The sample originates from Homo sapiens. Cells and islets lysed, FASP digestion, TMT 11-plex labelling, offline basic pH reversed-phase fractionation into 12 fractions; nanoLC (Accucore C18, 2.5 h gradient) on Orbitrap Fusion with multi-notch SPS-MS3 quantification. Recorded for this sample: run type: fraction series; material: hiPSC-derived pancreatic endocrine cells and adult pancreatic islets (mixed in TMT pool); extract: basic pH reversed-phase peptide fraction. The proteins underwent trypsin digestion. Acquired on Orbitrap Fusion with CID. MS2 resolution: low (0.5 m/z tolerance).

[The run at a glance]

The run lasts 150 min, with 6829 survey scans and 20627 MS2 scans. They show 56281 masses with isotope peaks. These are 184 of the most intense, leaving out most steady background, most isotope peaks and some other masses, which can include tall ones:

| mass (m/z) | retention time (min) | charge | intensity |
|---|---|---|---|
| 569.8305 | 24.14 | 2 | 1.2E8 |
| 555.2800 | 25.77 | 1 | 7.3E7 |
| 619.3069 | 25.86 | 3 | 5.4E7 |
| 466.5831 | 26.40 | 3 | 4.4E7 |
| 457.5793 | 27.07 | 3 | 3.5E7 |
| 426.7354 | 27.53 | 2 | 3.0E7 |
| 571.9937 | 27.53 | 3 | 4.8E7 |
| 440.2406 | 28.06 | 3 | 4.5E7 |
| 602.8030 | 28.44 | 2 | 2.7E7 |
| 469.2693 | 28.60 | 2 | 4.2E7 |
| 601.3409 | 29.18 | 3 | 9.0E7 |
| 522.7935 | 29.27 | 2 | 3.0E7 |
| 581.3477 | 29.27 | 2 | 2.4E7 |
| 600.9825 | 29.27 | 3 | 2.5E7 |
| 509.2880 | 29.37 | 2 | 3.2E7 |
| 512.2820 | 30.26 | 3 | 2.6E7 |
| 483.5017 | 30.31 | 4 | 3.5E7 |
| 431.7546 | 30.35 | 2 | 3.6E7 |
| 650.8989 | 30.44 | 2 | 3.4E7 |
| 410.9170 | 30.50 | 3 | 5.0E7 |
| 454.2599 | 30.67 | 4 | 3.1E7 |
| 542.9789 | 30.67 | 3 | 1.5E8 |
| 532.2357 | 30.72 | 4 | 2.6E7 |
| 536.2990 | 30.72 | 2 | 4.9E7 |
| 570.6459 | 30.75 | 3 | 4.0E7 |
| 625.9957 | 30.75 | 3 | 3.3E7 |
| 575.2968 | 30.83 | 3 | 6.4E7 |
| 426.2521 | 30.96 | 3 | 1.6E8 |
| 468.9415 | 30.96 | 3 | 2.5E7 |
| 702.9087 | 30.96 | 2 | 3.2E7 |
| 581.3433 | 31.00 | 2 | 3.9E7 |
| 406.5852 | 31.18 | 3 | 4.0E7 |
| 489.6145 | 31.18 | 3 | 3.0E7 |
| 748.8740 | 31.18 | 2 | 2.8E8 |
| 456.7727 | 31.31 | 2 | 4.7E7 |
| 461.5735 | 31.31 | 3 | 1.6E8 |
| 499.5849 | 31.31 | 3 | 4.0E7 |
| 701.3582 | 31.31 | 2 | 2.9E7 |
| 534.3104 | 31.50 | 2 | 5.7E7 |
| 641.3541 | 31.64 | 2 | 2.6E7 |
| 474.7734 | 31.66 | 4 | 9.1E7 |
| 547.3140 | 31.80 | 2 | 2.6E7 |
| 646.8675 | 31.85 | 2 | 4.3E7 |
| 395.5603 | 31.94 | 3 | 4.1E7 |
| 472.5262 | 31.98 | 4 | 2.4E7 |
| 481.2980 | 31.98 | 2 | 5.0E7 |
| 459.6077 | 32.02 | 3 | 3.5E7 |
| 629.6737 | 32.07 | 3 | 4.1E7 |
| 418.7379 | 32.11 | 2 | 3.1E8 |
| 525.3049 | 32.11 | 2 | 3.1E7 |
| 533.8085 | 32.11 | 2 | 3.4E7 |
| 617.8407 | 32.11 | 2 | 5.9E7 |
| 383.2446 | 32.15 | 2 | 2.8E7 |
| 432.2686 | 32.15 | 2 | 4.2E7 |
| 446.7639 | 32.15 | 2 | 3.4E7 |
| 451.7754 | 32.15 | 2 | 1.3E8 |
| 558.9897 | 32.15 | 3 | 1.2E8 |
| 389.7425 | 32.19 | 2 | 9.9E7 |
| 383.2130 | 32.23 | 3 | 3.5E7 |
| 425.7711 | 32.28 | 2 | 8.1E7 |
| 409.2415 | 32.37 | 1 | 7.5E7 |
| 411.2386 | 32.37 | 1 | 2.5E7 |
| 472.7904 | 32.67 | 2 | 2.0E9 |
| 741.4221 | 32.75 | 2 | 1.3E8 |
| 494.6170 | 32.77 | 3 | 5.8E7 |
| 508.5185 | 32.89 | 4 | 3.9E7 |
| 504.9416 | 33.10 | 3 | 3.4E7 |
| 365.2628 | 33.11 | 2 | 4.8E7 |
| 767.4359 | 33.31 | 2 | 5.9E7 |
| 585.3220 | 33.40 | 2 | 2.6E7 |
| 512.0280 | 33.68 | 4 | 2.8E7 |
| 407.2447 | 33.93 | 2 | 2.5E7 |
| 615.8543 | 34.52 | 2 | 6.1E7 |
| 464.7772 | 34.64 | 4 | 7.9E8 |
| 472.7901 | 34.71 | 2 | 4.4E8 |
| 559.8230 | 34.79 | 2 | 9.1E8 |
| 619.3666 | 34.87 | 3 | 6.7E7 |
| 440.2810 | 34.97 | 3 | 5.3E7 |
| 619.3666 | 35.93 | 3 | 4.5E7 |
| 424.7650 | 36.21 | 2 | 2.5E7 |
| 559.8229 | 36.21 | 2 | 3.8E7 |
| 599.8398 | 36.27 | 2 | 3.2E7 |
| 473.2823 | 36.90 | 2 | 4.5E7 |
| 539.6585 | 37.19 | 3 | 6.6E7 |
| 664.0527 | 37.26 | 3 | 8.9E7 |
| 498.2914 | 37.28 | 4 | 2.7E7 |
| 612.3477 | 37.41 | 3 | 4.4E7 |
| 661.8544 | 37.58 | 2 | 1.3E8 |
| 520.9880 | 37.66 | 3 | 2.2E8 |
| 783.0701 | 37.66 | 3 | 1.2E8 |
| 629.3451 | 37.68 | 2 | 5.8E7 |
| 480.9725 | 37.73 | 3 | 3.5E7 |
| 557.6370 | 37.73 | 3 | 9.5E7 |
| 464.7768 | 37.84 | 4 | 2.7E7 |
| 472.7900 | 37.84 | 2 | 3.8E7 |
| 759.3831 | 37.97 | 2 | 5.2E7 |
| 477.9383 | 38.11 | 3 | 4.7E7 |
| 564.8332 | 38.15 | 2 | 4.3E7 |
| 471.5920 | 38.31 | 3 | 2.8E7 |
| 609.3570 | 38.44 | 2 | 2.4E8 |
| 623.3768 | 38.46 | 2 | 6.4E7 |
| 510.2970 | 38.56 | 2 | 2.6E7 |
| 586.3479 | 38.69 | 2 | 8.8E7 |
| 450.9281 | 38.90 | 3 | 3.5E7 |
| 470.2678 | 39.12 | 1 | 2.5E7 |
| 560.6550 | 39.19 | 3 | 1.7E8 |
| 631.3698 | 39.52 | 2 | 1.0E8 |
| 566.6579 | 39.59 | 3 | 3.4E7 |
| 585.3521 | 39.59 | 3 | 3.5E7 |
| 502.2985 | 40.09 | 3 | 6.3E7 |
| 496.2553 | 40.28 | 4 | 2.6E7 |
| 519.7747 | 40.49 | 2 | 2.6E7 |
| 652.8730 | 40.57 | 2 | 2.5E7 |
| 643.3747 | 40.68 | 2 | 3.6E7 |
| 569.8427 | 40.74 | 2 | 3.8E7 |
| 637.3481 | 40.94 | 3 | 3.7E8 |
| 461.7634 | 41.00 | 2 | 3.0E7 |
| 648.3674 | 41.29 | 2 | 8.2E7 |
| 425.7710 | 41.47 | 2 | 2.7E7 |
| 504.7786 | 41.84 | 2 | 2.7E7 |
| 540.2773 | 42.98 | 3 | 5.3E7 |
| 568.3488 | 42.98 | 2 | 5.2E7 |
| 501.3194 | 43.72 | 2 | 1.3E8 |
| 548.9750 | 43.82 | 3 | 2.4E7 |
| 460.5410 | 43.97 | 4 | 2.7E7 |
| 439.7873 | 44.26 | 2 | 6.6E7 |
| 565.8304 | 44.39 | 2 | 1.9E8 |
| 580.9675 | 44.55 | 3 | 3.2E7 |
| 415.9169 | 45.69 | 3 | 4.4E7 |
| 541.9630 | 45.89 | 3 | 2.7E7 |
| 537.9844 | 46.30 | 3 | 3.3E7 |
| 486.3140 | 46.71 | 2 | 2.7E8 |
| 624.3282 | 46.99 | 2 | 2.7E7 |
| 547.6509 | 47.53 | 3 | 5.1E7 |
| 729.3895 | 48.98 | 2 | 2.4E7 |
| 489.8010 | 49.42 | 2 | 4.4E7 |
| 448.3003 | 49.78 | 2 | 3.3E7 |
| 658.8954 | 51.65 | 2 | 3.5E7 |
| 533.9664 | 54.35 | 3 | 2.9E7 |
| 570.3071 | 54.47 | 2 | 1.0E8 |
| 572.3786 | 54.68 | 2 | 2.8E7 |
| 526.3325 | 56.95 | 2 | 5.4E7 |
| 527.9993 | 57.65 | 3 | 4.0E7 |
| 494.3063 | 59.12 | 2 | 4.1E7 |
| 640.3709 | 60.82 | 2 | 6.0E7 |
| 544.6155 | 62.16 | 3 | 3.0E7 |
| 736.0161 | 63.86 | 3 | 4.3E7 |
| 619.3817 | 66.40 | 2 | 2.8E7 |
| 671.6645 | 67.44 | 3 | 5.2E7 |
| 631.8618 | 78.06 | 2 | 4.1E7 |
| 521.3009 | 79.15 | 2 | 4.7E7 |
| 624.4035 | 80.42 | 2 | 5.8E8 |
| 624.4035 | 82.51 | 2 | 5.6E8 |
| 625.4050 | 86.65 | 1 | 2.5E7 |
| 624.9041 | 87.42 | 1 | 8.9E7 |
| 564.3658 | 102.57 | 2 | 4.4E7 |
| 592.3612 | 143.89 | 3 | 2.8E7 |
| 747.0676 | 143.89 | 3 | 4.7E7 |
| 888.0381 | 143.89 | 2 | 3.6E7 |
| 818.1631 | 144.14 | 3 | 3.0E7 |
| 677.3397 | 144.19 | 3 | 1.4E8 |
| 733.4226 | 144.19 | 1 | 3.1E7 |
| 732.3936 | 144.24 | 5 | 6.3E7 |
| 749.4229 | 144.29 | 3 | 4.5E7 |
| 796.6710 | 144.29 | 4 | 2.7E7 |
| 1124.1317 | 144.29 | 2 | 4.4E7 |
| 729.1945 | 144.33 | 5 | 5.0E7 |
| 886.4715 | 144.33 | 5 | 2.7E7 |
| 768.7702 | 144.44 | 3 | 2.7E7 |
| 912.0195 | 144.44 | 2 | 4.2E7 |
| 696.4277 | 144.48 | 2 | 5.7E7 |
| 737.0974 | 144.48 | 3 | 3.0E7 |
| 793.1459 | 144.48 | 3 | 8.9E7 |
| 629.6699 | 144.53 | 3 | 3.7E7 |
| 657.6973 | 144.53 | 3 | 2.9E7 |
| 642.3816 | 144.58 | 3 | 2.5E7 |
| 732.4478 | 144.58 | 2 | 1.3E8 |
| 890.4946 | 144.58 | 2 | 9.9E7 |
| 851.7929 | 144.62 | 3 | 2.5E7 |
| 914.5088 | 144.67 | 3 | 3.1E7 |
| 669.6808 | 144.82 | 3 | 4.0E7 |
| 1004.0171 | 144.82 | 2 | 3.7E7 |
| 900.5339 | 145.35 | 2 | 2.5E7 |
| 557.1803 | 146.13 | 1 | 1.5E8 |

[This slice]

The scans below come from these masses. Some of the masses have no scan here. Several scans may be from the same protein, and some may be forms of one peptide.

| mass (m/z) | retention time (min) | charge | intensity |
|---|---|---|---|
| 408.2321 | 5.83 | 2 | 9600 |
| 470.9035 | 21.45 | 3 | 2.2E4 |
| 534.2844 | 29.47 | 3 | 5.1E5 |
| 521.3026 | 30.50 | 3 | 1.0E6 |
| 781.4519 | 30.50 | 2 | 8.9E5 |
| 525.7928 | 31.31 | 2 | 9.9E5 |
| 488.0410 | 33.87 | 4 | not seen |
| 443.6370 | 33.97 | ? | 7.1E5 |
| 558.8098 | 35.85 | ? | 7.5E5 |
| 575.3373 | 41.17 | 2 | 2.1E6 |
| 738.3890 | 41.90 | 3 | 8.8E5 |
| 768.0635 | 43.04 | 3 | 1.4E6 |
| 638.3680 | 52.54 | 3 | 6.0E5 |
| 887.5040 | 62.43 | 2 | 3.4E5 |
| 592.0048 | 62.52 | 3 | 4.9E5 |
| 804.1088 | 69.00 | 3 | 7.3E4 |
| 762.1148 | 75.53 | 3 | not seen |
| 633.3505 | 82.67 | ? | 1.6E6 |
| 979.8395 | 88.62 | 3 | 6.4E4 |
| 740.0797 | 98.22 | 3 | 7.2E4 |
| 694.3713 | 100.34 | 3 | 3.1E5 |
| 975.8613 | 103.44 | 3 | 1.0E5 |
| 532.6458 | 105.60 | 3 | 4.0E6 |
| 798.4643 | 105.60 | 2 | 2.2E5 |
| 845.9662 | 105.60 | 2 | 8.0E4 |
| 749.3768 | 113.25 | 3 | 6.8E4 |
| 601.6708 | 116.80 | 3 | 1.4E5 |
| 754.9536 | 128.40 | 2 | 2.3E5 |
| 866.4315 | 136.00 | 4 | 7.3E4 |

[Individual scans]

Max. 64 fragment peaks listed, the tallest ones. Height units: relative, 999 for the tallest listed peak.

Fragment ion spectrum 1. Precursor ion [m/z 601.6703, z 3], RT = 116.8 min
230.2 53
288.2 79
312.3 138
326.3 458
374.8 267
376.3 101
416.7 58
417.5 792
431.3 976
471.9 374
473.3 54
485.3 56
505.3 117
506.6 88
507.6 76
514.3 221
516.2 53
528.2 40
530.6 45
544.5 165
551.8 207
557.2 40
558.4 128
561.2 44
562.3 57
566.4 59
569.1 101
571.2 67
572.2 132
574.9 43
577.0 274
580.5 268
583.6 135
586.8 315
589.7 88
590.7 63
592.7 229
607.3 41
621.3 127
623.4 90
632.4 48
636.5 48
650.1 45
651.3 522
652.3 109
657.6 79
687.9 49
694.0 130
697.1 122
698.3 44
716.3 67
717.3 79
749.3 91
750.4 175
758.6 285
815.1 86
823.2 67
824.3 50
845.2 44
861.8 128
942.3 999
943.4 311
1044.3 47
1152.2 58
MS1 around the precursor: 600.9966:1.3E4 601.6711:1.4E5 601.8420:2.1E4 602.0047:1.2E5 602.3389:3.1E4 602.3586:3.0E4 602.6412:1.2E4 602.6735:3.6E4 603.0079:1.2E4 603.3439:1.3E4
Peptide call: [TMT6plex]-GGLGHPLPELADELR
Certainty: firm, 99%
From: Semaphorin-4C (SEMA4C, Q9C0C4)
What each peak is:
288.2 y2
326.3 b5(2+)
374.8 b6(2+)
417.5 y3
431.3 b7(2+)
471.9 y8(2+)
514.3 b4
528.2 y9(2+)
544.5 b9(2+)
577.0 y10(2+)
623.4 a5
651.3 b5
652.3 b5+i
694.0 b12(2+)
716.3 y6
749.3 b13-H2O(2+)
758.6 b13(2+)
815.1 b14(2+)
942.3 y8
943.4 y8+i

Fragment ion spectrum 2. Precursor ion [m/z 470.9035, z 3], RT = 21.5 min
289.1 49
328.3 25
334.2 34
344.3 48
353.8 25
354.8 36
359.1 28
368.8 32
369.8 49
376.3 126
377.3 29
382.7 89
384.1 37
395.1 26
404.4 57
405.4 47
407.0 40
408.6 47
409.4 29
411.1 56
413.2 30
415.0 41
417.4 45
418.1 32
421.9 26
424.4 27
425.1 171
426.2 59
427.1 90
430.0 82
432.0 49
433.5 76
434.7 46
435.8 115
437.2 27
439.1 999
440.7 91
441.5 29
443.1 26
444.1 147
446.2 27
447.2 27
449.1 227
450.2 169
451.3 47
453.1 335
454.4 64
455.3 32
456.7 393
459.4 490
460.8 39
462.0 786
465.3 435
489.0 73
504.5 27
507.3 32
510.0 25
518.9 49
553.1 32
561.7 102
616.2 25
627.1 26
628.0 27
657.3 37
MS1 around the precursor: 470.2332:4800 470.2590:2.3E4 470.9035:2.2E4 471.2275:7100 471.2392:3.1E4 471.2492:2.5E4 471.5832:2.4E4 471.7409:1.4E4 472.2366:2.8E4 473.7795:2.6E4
Peptide call: unassigned

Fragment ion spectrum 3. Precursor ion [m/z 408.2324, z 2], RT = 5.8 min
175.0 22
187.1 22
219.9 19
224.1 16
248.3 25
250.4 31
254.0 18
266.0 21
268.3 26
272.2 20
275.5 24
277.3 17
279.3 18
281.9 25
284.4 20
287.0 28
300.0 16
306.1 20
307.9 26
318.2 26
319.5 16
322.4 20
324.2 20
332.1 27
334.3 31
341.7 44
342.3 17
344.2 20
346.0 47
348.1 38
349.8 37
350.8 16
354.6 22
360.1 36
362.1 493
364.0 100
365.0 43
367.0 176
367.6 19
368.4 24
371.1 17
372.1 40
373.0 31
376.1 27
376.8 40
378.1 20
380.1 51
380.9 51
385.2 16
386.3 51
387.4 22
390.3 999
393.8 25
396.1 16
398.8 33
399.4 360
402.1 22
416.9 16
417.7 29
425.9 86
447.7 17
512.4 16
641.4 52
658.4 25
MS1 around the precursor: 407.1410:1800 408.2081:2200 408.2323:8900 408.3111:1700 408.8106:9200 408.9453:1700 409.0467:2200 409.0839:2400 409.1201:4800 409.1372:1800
Peptide call: not identified

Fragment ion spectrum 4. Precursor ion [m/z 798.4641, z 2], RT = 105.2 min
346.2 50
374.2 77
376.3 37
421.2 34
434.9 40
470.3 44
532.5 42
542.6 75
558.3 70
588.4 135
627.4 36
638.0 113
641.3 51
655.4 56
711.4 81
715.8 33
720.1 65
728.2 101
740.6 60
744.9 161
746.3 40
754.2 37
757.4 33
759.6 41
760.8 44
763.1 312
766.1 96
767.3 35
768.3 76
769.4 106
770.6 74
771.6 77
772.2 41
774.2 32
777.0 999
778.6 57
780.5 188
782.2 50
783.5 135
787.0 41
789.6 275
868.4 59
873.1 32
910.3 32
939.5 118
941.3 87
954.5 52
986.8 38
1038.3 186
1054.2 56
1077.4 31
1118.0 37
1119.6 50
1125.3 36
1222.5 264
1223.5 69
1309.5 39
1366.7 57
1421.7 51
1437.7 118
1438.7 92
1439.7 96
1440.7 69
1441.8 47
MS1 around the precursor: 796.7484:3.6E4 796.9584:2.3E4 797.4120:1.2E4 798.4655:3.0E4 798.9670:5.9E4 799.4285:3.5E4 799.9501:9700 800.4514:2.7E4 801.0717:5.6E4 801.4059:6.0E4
Peptide call: [TMT6plex]-GSPAINVAVHVFR
Certainty: firm, 99%
From: Transthyretin (TTR, P02766)
What each peak is:
346.2 a2
374.2 b2
421.2 y3
558.3 y4
588.4 b10(2+)
627.4 a5
638.0 b11(2+)
711.4 b12(2+) or y6-NH3
728.2 y6
769.4 b6
789.6 parent-H2O(2+)
868.4 b7
939.5 b8
941.3 y8
1038.3 b9
1222.5 y11
1223.5 y11+i
1421.7 b12

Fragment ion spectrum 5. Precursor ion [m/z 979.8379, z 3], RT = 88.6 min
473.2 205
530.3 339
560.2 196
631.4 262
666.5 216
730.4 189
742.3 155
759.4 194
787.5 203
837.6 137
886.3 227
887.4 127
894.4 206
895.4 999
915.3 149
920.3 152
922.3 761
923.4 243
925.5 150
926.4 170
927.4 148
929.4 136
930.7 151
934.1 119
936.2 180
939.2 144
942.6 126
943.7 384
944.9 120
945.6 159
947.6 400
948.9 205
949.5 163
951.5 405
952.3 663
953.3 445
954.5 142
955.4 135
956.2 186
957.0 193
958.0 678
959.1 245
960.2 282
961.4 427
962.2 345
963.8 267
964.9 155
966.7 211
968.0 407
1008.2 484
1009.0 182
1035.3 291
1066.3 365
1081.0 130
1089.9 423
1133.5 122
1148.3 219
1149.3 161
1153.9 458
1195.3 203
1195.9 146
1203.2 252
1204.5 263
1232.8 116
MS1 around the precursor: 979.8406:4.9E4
Peptide call: [TMT6plex]-NTDYTELHQQNTDLIYQTGPK[TMT6plex]
Certainty: firm, 99%
From: Golgin subfamily A member 5 (GOLGA5, Q8TBA6)
What each peak is:
473.2 y2
530.3 y3
560.2 b3
631.4 y4
730.4 b10(2+)
759.4 y5
787.5 b11(2+) or y18-H2O(3+)
837.6 b12(2+)
895.4 b13(2+)
922.3 y6
923.4 y6+i
936.2 y14(2+) or b6-NH3
952.3 b14(2+)
1008.2 b15(2+)
1035.3 y7
1066.3 b7
1089.9 b16(2+)
1153.9 b17(2+)
1203.2 b8
1204.5 b18(2+)

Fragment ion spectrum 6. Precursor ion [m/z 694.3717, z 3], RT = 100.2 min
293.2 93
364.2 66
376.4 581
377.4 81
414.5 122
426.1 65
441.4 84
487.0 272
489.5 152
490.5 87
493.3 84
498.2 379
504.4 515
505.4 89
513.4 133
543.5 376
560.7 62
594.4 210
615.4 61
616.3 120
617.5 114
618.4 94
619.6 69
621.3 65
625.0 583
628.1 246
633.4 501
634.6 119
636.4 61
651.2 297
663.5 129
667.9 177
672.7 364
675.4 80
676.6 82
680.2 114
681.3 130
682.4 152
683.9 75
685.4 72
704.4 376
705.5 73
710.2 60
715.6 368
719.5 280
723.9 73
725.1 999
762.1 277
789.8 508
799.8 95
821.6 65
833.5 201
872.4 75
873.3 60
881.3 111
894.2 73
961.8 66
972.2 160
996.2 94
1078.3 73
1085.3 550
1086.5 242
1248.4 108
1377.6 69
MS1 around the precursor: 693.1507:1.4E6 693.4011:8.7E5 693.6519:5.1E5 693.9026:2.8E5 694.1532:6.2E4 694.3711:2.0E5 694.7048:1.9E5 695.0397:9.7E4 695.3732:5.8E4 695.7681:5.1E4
Peptide call: [TMT6plex]-AIVDSPC[Carbamidomethyl]IYEAEQK[TMT6plex]
Certainty: firm, 99%
From: Adhesion G protein-coupled receptor L2 (ADGRL2, O95490)
What each peak is:
376.4 y1
377.4 y1+i
487.0 b7(2+)
504.4 y2
505.4 y2+i
513.4 b3
543.5 b8(2+)
615.4 y3-H2O
625.0 b9(2+)
633.4 y3
634.6 y3+i
683.9 y9(2+)
704.4 y4
705.5 y4+i
715.6 b5
725.1 b11(2+)
789.8 b12(2+)
833.5 y5

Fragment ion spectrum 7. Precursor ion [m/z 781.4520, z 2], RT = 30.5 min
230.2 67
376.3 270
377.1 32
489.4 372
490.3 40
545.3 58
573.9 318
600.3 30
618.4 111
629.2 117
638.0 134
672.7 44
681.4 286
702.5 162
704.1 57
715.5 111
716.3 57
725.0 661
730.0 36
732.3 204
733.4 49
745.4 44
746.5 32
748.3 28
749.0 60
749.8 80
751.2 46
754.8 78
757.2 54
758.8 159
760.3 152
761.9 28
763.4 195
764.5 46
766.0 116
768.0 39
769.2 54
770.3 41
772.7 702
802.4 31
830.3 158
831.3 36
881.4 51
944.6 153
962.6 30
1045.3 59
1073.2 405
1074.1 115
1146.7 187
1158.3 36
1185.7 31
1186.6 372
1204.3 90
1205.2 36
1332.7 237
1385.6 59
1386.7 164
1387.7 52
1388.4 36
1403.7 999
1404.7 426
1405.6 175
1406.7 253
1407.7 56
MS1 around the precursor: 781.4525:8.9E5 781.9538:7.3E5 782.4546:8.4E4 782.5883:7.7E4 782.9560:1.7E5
Peptide call: [Acetyl]-ASSQGK[TMT6plex]NELK[TMT6plex]
Certainty: firm, 99%
From: PI-PLC X domain-containing protein 3 (PLCXD3, Q63HM9)
What each peak is:
376.3 y1
377.1 y1+i
489.4 y2
490.3 y2+i
545.3 y5(2+)
573.9 y6(2+)
600.3 y3-H2O
618.4 y3
638.0 y7(2+)
681.4 y8(2+)
715.5 y4-NH3
716.3 y4-NH3+i
725.0 y9(2+)
732.3 y4
733.4 y4+i
772.7 parent-H2O(2+)
802.4 a6
944.6 b7
1146.7 y6
1186.6 b9

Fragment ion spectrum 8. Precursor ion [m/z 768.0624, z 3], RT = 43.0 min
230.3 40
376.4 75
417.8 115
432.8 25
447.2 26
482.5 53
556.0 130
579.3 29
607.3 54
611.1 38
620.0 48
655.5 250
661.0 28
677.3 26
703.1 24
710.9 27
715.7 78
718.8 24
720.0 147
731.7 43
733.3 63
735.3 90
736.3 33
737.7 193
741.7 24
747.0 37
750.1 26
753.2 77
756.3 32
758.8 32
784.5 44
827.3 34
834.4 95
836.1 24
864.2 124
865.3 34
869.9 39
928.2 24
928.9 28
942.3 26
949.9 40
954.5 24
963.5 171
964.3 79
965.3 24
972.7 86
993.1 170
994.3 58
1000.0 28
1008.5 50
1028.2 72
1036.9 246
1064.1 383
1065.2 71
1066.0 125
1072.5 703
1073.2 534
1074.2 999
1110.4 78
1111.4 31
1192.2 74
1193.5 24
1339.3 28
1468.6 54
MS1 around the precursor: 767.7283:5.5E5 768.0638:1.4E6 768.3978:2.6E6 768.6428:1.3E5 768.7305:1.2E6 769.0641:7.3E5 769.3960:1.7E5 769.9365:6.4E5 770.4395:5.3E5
Peptide call: [TMT6plex]-GC[Carbamidomethyl]C[Carbamidomethyl]QEEAQFETK[TMT6plex]K[TMT6plex]
Certainty: firm, 99%
From: Selenoprotein F (SELENOF, O60613)
What each peak is:
417.8 y3(2+)
447.2 b2
556.0 y5(2+)
607.3 b3
655.5 y7(2+)
720.0 y8(2+)
733.3 y2
784.5 y9(2+)
834.4 y3
864.2 b5
865.3 b5+i
963.5 y4
993.1 b6
994.3 b6+i
1008.5 y12(2+)
1064.1 b7
1065.2 b7+i
1110.4 y5
1111.4 y5+i
1192.2 b8
1339.3 b9
1468.6 b10

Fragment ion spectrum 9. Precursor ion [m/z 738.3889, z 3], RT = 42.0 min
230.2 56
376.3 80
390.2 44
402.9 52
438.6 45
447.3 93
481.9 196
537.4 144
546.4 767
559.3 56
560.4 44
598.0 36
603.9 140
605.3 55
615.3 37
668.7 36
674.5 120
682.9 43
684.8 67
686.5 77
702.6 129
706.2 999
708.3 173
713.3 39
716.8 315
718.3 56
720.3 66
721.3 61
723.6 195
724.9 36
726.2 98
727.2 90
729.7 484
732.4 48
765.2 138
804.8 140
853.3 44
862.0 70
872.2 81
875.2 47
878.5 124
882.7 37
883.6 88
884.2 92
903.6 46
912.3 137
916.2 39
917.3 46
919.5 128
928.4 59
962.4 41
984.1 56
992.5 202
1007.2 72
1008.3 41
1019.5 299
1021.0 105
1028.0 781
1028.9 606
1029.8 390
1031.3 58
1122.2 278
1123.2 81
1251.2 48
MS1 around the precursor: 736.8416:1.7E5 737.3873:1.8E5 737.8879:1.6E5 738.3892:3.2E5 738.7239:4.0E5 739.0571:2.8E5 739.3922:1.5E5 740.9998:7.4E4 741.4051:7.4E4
Peptide call: [TMT6plex]-C[Carbamidomethyl]TNC[Carbamidomethyl]LEDESAK[TMT6plex]AK[TMT6plex]
Certainty: firm, 99%
From: Claudin-4 (CLDN4, O14493)
What each peak is:
376.3 y1
390.2 b1
447.3 y2
481.9 y5(2+)
537.4 y6-H2O(2+) or y10(3+)
546.4 y6(2+)
603.9 y7(2+)
605.3 b3
724.9 y9(2+)
732.4 parent-H2O(3+)
765.2 b4
804.8 y10(2+) or y3
862.0 y11(2+)
878.5 b5
884.2 b11(2+)
912.3 y12(2+)
919.5 b12(2+)
962.4 y5

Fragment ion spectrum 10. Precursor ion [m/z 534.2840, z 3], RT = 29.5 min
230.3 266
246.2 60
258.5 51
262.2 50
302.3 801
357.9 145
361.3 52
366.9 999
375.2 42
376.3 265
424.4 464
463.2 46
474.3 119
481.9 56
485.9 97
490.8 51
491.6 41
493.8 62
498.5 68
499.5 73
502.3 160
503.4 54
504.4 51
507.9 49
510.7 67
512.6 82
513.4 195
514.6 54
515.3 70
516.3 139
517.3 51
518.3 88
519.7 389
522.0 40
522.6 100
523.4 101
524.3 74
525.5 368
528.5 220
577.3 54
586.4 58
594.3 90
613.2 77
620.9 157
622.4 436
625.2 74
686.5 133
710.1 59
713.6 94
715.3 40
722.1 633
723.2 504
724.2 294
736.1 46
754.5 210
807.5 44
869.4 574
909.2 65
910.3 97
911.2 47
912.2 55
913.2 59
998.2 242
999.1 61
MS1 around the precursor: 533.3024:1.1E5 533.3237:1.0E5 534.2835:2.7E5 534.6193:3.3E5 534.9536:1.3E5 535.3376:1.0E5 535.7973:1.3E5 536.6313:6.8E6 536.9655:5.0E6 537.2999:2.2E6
Peptide call: [TMT6plex]-MYTEDEARK[TMT6plex]
Certainty: firm, 99%
From: Acylphosphatase-2 (ACYP2, P14621)
What each peak is:
302.3 y3(2+)
357.9 y4-H2O(2+)
361.3 b1
366.9 y4(2+)
376.3 y1
424.4 y5(2+)
515.3 y2-NH3
528.5 parent-H2O(3+)
620.9 y8(2+)
625.2 b3
754.5 b4
869.4 b5

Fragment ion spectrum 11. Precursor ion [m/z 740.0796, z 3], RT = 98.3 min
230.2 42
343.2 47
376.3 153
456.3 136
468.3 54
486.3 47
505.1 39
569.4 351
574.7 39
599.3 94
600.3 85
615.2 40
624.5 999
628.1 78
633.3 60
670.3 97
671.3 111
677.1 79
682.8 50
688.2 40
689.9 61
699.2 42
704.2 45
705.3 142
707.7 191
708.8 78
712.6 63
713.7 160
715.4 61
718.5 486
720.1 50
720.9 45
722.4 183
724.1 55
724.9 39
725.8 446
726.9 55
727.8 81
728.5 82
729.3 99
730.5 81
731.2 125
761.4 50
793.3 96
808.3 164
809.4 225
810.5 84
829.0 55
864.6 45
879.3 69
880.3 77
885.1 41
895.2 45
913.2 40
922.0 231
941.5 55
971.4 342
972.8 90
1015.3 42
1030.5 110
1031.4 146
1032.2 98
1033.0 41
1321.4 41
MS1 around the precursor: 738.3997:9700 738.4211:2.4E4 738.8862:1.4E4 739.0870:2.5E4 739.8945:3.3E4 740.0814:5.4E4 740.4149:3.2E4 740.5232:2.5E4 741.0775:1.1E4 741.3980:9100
Peptide call: [TMT6plex]-AGAWC[Carbamidomethyl]K[TMT6plex]DPLQAADK[TMT6plex]
Certainty: firm, 99%
From: Adhesion G protein-coupled receptor L2 (ADGRL2, O95490)
What each peak is:
376.3 y1
486.3 y7(2+)
624.5 b7(2+)
633.3 y4
722.4 y9(2+)
729.3 b9(2+)
761.4 y5
793.3 b10(2+) or y10-H2O(2+)
829.0 b11(2+)
864.6 b12(2+)
922.0 b13(2+) or y12-H2O(2+)
971.4 y7

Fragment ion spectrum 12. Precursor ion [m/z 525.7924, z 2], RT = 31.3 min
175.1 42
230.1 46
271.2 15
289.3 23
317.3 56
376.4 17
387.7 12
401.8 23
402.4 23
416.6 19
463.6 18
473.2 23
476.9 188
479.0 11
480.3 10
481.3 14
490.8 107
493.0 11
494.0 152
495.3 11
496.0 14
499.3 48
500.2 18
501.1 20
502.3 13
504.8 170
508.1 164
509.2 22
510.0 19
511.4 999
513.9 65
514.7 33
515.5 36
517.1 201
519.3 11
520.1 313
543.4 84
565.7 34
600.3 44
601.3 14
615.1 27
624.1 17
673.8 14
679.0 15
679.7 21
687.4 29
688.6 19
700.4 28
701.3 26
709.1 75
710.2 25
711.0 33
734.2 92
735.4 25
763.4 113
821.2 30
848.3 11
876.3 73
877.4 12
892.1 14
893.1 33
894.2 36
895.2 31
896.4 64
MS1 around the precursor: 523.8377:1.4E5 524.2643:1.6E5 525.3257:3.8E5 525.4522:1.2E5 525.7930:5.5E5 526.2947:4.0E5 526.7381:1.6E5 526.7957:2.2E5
Peptide call: [TMT6plex]-SPEGYLR
Certainty: good, 90%
From: Zinc finger protein 768 (ZNF768, Q9H5H4)
What each peak is:
175.1 y1
289.3 a1
317.3 b1
508.1 y4
509.2 y4+i
517.1 parent-H2O(2+)
543.4 b3
600.3 b4
601.3 b4+i
734.2 y6
763.4 b5
876.3 b6
877.4 b6+i

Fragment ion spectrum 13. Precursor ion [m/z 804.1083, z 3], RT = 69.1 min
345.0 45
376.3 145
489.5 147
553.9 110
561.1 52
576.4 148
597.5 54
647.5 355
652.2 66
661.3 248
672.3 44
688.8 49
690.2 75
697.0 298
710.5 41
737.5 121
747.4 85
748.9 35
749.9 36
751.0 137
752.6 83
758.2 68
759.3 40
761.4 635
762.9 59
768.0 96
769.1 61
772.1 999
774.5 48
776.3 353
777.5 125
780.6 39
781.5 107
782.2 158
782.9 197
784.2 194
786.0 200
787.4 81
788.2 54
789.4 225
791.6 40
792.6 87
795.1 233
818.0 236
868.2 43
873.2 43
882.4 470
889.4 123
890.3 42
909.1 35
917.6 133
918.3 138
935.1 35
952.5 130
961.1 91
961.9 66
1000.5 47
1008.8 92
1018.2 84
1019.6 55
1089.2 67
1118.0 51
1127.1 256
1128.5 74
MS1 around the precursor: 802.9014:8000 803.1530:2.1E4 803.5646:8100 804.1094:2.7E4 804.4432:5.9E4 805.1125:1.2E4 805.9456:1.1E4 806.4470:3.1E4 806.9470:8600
Peptide call: [TMT6plex]-TK[TMT6plex]C[Carbamidomethyl]EESQAELEASLK[TMT6plex]
Certainty: firm, 99%
From: Myosin-3 (MYH3, P11055)
What each peak is:
345.0 b2(2+)
376.3 y1
489.5 y2 or b4(2+)
553.9 b5(2+)
576.4 y3
597.5 b6(2+)
647.5 y4
661.3 b7(2+)
697.0 b8(2+)
752.6 b9-H2O(2+)
761.4 b9(2+)
776.3 y5
777.5 y5+i
782.2 y12(2+)
818.0 b10(2+)
882.4 b11(2+)
889.4 y6
890.3 y6+i
918.3 b12(2+)
952.5 b13-H2O(2+)
1000.5 y7-H2O
1018.2 b14(2+)

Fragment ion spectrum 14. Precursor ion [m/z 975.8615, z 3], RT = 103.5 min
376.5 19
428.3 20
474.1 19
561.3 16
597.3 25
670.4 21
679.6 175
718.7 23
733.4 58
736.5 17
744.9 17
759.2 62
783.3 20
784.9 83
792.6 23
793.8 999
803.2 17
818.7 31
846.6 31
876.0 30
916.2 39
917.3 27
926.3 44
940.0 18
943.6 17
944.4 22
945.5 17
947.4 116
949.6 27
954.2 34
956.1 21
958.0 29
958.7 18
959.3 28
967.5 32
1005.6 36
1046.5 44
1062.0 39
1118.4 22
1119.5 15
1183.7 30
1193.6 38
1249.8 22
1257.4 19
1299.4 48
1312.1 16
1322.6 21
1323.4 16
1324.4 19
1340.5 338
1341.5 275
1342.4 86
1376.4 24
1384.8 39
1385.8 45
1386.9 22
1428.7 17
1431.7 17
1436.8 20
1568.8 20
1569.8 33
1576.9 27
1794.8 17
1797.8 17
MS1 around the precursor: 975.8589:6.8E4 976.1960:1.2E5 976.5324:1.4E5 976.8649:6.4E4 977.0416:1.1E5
Peptide call: [TMT6plex]-VVNQGTGK[TMT6plex]DLDPNNVIIEQEER
Certainty: firm, 99%
From: Zinc finger CCHC domain-containing protein 17 (ZCCHC17, Q9NP64)
What each peak is:
670.4 b4
679.6 b9(2+)
793.8 b11(2+)
947.4 b14-H2O(2+) or b14-NH3(2+)
956.1 b14(2+)
1005.6 b15(2+)
1062.0 b16(2+)
1249.8 y20(2+)
1299.4 y21(2+)
1322.6 y11-H2O
1323.4 y11-H2O+i
1340.5 y11
1341.5 y11+i
1376.4 b21(2+)

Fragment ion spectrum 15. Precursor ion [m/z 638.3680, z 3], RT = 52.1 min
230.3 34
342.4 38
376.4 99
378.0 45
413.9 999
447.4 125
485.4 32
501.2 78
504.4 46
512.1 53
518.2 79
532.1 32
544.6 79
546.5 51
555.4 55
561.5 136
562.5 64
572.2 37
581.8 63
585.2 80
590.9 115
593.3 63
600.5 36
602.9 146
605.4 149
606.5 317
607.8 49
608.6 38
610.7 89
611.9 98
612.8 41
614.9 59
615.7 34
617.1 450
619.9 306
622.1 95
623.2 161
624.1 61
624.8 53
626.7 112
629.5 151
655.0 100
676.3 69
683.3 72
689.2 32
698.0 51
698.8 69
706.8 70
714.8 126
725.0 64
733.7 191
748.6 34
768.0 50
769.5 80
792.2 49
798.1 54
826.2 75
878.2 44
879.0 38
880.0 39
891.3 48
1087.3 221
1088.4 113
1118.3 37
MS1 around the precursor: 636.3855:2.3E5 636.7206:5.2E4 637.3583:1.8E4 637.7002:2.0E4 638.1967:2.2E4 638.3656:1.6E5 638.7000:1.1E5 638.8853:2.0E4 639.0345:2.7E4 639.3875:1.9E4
Peptide call: [TMT6plex]-RDPIDPVSAGASAAK[TMT6plex]
Certainty: firm, 99%
From: Synaptojanin-2 (SYNJ2, O15056)
What each peak is:
376.4 y1
413.9 b5(2+)
447.4 y2
518.2 y3
544.6 y10(2+)
555.4 b8(2+)
590.9 b9(2+)
605.4 y4
610.7 b10-H2O(2+)
655.0 b11(2+)
676.3 y5
706.8 y13(2+)
733.7 b13(2+) or y6
769.5 b14(2+)

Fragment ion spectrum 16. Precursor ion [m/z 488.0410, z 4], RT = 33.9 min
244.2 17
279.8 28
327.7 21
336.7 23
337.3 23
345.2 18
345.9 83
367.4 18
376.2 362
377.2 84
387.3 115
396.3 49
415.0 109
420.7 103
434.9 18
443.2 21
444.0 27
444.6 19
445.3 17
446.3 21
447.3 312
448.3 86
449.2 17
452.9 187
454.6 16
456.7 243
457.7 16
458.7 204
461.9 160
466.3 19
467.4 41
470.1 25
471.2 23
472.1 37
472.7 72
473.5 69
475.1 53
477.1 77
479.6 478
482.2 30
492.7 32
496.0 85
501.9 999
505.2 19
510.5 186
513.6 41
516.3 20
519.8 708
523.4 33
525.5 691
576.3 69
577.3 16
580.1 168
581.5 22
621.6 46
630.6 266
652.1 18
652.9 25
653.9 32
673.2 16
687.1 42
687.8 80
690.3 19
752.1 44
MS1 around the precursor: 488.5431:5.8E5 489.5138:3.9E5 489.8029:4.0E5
Peptide call: [TMT6plex]-HK[TMT6plex]GTYLTNEAK[TMT6plex]
Certainty: firm, 99%
From: Cell adhesion molecule 2 (CADM2, Q8N3J6)
What each peak is:
345.9 y4(2+)
376.2 y1
377.2 y1+i
387.3 y5-H2O(2+) or b6(3+)
396.3 y5(2+)
420.7 b7(3+)
447.3 y2
448.3 y2+i
452.9 y6(2+)
458.7 b8(3+)
501.9 b9(3+)
523.4 b5(2+)
525.5 b10(3+) or y7-H2O(2+)
580.1 b6(2+)
630.6 b7(2+)
752.1 b9(2+)

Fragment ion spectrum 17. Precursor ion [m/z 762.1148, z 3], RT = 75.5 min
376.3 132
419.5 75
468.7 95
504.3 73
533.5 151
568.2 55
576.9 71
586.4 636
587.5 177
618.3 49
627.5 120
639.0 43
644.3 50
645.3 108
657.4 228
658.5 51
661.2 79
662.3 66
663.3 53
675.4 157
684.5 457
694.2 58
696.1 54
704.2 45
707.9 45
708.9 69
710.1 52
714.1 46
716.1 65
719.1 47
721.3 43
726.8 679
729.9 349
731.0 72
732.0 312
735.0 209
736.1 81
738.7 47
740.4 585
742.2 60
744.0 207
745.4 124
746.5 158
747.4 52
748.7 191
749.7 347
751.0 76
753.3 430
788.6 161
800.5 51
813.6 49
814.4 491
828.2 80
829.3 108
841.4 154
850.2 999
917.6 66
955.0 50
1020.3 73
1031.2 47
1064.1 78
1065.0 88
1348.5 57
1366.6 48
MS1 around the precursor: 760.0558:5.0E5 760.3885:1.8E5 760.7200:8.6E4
Peptide call: [TMT6plex]-K[TMT6plex]HLVESTNEMAPLK[TMT6plex]
Certainty: firm, 99%
From: UDP-glucose:glycoprotein glucosyltransferase 1 (UGGT1, Q9NYU2)
What each peak is:
376.3 y1
468.7 b4(2+)
533.5 b5(2+)
576.9 b6(2+)
586.4 y3
627.5 b7(2+)
657.4 y4
658.5 y4+i
684.5 b8(2+)
748.7 b9(2+)
788.6 y5
814.4 b10(2+)
850.2 b11(2+)
917.6 y6
955.0 b13(2+)
1348.5 y10

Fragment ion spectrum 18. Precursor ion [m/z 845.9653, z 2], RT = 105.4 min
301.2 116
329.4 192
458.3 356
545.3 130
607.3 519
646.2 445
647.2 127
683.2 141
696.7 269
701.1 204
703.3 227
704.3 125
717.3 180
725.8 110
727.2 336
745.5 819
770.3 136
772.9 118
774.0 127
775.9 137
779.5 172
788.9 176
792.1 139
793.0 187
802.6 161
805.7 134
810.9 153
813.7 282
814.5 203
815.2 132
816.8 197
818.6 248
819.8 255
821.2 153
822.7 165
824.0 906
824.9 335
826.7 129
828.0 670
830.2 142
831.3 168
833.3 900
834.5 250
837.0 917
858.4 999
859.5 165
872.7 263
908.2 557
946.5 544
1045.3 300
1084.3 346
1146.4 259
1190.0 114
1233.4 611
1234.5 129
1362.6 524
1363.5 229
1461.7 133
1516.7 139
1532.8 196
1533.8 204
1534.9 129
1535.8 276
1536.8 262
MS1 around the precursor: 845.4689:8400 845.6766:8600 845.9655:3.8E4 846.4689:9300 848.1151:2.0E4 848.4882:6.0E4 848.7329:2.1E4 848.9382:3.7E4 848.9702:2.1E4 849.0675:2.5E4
Peptide call: [TMT6plex]-VESTVIPESTIMR
Certainty: firm, 99%
From: A-kinase anchor protein 9 (AKAP9, Q99996)
What each peak is:
301.2 a1
458.3 b2
545.3 b3
607.3 y5
646.2 b4
647.2 b4+i
717.3 a5
727.2 b5-H2O
745.5 b5
833.3 y7
837.0 parent-H2O(2+)
858.4 b6
859.5 b6+i
946.5 y8
1045.3 y9
1084.3 b8
1146.4 y10
1233.4 y11
1234.5 y11+i
1362.6 y12
1363.5 y12+i
1516.7 b12

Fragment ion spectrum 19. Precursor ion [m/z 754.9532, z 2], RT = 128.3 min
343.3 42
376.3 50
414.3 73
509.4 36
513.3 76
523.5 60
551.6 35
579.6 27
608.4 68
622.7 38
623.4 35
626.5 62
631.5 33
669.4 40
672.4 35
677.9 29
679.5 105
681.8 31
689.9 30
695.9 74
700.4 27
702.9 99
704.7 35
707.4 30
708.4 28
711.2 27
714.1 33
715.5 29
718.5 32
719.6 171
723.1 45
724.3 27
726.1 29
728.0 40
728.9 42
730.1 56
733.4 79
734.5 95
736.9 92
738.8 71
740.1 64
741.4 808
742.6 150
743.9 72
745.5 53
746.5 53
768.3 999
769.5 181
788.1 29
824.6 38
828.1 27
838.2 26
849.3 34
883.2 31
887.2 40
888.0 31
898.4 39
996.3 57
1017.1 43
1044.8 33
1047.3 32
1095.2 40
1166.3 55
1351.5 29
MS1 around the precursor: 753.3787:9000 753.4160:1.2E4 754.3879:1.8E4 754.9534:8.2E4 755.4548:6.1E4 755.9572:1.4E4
Peptide call: [TMT6plex]-LAVLDPALSPQR
Certainty: firm, 99%
From: Zinc finger SWIM domain-containing protein 8 (ZSWIM8, A7E2V4)
What each peak is:
343.3 b1
414.3 b2
513.3 b3
608.4 b4-H2O
626.5 b4
741.4 b5
768.3 y7

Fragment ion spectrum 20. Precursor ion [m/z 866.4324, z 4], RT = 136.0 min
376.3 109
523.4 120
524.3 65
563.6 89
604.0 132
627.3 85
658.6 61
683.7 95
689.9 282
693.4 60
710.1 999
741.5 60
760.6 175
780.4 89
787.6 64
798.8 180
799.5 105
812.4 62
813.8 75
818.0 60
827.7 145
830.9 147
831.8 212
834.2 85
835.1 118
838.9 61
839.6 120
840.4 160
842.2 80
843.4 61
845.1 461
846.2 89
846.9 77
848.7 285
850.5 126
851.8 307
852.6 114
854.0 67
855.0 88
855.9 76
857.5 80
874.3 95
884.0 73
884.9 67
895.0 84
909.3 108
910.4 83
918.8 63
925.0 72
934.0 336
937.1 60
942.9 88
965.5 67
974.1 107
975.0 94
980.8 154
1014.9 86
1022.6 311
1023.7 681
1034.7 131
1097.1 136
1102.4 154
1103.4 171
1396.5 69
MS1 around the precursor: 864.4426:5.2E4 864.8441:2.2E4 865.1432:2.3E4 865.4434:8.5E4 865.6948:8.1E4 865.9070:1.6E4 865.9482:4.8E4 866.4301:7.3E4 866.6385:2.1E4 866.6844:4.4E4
Peptide call: [TMT6plex]-AK[TMT6plex]PEGALQNNDGLYDPDC[Carbamidomethyl]DESGLFK[TMT6plex] with a sodium ion in place of a proton (+21.982 Da) (unlocalised)
Certainty: good, 90%
From: Epithelial cell adhesion molecule (EPCAM, P16422)
What each peak is:
376.3 y1
523.4 y2
563.6 b7(2+)
604.0 y8(2+)
627.3 b8(2+)
658.6 b2
693.4 y4
710.1 y10(2+)
741.5 b10(2+)
780.4 y5
827.7 b12(2+)
848.7 y12(2+)
884.0 b13(2+)
909.3 y6
925.0 y14-H2O(2+)
934.0 y14(2+)
965.5 b14(2+)
1022.6 b15(2+)

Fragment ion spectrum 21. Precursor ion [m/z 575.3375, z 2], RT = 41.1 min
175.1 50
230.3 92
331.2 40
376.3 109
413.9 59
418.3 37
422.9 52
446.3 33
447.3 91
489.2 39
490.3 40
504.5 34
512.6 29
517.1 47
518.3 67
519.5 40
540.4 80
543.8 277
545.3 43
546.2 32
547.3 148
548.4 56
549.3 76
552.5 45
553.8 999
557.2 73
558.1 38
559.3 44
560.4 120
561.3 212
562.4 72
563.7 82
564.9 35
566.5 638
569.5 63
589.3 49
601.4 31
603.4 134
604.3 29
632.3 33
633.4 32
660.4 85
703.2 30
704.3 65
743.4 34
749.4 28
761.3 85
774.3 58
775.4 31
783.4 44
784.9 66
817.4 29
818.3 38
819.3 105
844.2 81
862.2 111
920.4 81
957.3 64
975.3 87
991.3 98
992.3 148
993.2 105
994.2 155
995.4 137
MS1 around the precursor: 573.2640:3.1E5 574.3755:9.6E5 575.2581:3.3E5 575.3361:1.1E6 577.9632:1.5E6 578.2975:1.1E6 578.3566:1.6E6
Peptide call: [TMT6plex]-TSELTTLR
Certainty: firm, 99%
From: Signal-induced proliferation-associated 1-like protein 2 (SIPA1L2, Q9P2F8)
What each peak is:
175.1 y1
331.2 b1
418.3 b2
490.3 y4
547.3 b3
548.4 b3+i
566.5 parent-H2O(2+)
603.4 y5
604.3 y5+i
632.3 a4
660.4 b4
743.4 b5-H2O
761.3 b5
819.3 y7
844.2 b6-H2O
862.2 b6
957.3 b7-H2O
975.3 b7

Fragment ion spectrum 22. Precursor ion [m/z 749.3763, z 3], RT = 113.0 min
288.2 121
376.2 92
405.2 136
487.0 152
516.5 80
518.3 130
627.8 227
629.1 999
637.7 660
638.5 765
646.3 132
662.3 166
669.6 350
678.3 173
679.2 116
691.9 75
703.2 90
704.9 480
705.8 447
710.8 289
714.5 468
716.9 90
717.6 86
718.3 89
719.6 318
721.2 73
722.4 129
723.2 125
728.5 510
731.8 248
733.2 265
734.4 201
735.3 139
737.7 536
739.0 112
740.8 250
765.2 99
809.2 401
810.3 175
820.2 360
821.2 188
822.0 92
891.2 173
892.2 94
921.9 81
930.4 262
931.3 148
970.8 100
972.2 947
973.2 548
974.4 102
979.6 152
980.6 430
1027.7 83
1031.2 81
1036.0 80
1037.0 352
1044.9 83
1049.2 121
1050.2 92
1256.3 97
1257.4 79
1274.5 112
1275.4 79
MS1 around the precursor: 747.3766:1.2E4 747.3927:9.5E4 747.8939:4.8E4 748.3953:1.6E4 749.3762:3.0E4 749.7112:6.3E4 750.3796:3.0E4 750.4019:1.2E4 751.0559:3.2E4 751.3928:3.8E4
Peptide call: [TMT6plex]-TPSFM[Oxidation]YPQGTASSQMVLR
Certainty: firm, 99%
From: Neurofascin (NFASC, O94856)
What each peak is:
288.2 y2
518.3 y4
627.8 b9(2+)
637.7 y12(2+)
646.3 y5
662.3 b4
678.3 b10(2+)
704.9 b11-H2O(2+)
719.6 y13(2+)
733.2 y6
809.2 b5
810.3 b5+i
820.2 y7
821.2 y7+i
891.2 y8
892.2 y8+i
930.4 b15(2+)
970.8 b16-H2O(2+)
972.2 b6
973.2 b6+i
1037.0 b17(2+)
1049.2 y10
1050.2 y10+i
1274.5 y12
1275.4 y12+i

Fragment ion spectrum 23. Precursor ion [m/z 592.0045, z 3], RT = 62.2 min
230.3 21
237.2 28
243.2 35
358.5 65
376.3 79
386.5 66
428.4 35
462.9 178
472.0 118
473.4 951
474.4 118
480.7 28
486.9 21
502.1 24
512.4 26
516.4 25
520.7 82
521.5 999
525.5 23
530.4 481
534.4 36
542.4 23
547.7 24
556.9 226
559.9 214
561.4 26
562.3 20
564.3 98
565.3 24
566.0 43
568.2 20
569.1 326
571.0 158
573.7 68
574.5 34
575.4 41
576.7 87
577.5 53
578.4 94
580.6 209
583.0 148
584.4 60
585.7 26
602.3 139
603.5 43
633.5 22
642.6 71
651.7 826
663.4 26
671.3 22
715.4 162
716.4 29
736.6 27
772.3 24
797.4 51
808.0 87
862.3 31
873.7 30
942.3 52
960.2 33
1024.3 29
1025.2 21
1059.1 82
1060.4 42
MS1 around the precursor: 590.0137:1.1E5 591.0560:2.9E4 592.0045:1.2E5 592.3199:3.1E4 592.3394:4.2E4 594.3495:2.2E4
Peptide call: [TMT6plex]-TPNETTSVLEPK[TMT6plex]
Certainty: firm, 99%
From: Arginine/serine-rich protein PNISR (PNISR, Q8TF01)
What each peak is:
376.3 y1
473.4 y2
474.4 y2+i
480.7 b7(2+)
521.5 b8-H2O(2+)
530.4 b8(2+)
584.4 y3-H2O
602.3 y3
603.5 y3+i
651.7 b10(2+)
671.3 b4
715.4 y4
716.4 y4+i
772.3 b5

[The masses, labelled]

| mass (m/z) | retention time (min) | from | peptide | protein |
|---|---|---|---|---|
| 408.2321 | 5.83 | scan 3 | unknown | - |
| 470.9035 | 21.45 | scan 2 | unknown | - |
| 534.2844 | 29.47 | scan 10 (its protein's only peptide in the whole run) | [TMT6plex]-MYTEDEARK[TMT6plex] | ACYP2 (rests on one peptide) |
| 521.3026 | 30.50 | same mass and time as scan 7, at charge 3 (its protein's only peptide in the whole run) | [Acetyl]-ASSQGK[TMT6plex]NELK[TMT6plex] | PLCXD3 (rests on one peptide) |
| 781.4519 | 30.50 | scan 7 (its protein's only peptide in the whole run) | [Acetyl]-ASSQGK[TMT6plex]NELK[TMT6plex] | PLCXD3 (rests on one peptide) |
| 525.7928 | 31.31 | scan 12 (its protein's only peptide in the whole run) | [TMT6plex]-SPEGYLR | ZNF768 (rests on one peptide) |
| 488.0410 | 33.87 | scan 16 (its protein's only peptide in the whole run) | [TMT6plex]-HK[TMT6plex]GTYLTNEAK[TMT6plex] | CADM2 (rests on one peptide) |
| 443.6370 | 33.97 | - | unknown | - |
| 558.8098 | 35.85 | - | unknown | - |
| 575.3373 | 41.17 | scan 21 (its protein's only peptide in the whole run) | [TMT6plex]-TSELTTLR | SIPA1L2 (rests on one peptide) |
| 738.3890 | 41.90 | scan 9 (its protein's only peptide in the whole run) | [TMT6plex]-C[Carbamidomethyl]TNC[Carbamidomethyl]LEDESAK[TMT6plex]AK[TMT6plex] | CLDN4 (rests on one peptide) |
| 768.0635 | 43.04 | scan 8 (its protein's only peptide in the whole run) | [TMT6plex]-GC[Carbamidomethyl]C[Carbamidomethyl]QEEAQFETK[TMT6plex]K[TMT6plex] | SELENOF (rests on one peptide) |
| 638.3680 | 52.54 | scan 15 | [TMT6plex]-RDPIDPVSAGASAAK[TMT6plex] | SYNJ2 |
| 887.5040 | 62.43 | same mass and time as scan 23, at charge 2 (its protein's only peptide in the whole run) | [TMT6plex]-TPNETTSVLEPK[TMT6plex] | PNISR (rests on one peptide) |
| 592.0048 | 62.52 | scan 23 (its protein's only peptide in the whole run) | [TMT6plex]-TPNETTSVLEPK[TMT6plex] | PNISR (rests on one peptide) |
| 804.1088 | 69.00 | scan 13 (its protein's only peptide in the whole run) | [TMT6plex]-TK[TMT6plex]C[Carbamidomethyl]EESQAELEASLK[TMT6plex] | MYH3 (rests on one peptide) |
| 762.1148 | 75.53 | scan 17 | [TMT6plex]-K[TMT6plex]HLVESTNEMAPLK[TMT6plex] | UGGT1 |
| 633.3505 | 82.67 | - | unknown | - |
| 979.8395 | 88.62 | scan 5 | [TMT6plex]-NTDYTELHQQNTDLIYQTGPK[TMT6plex] | GOLGA5 |
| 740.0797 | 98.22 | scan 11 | [TMT6plex]-AGAWC[Carbamidomethyl]K[TMT6plex]DPLQAADK[TMT6plex] | ADGRL2 |
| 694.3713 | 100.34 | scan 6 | [TMT6plex]-AIVDSPC[Carbamidomethyl]IYEAEQK[TMT6plex] | ADGRL2 |
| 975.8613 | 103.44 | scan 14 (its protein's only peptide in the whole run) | [TMT6plex]-VVNQGTGK[TMT6plex]DLDPNNVIIEQEER | ZCCHC17 (rests on one peptide) |
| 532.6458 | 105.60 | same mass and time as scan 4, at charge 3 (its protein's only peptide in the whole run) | [TMT6plex]-GSPAINVAVHVFR | TTR (rests on one peptide) |
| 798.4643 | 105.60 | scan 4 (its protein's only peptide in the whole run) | [TMT6plex]-GSPAINVAVHVFR | TTR (rests on one peptide) |
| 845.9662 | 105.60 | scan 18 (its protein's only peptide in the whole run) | [TMT6plex]-VESTVIPESTIMR | AKAP9 (rests on one peptide) |
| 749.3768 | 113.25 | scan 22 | [TMT6plex]-TPSFM[Oxidation]YPQGTASSQMVLR | NFASC |
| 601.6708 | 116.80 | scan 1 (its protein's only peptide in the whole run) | [TMT6plex]-GGLGHPLPELADELR | SEMA4C (rests on one peptide) |
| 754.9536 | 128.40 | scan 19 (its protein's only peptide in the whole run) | [TMT6plex]-LAVLDPALSPQR | ZSWIM8 (rests on one peptide) |
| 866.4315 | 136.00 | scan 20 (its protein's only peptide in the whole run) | [TMT6plex]-AK[TMT6plex]PEGALQNNDGLYDPDC[Carbamidomethyl]DESGLFK[TMT6plex] and a sodium ion in place of a proton (+21.982 Da), position not fixed by the fragments | EPCAM (rests on one peptide) |

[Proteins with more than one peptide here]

- Scans 6 and 11: 2 peptides of Adhesion G protein-coupled receptor L2 (ADGRL2, O95490). These scans cover residues 142-169 of its 1459 residues.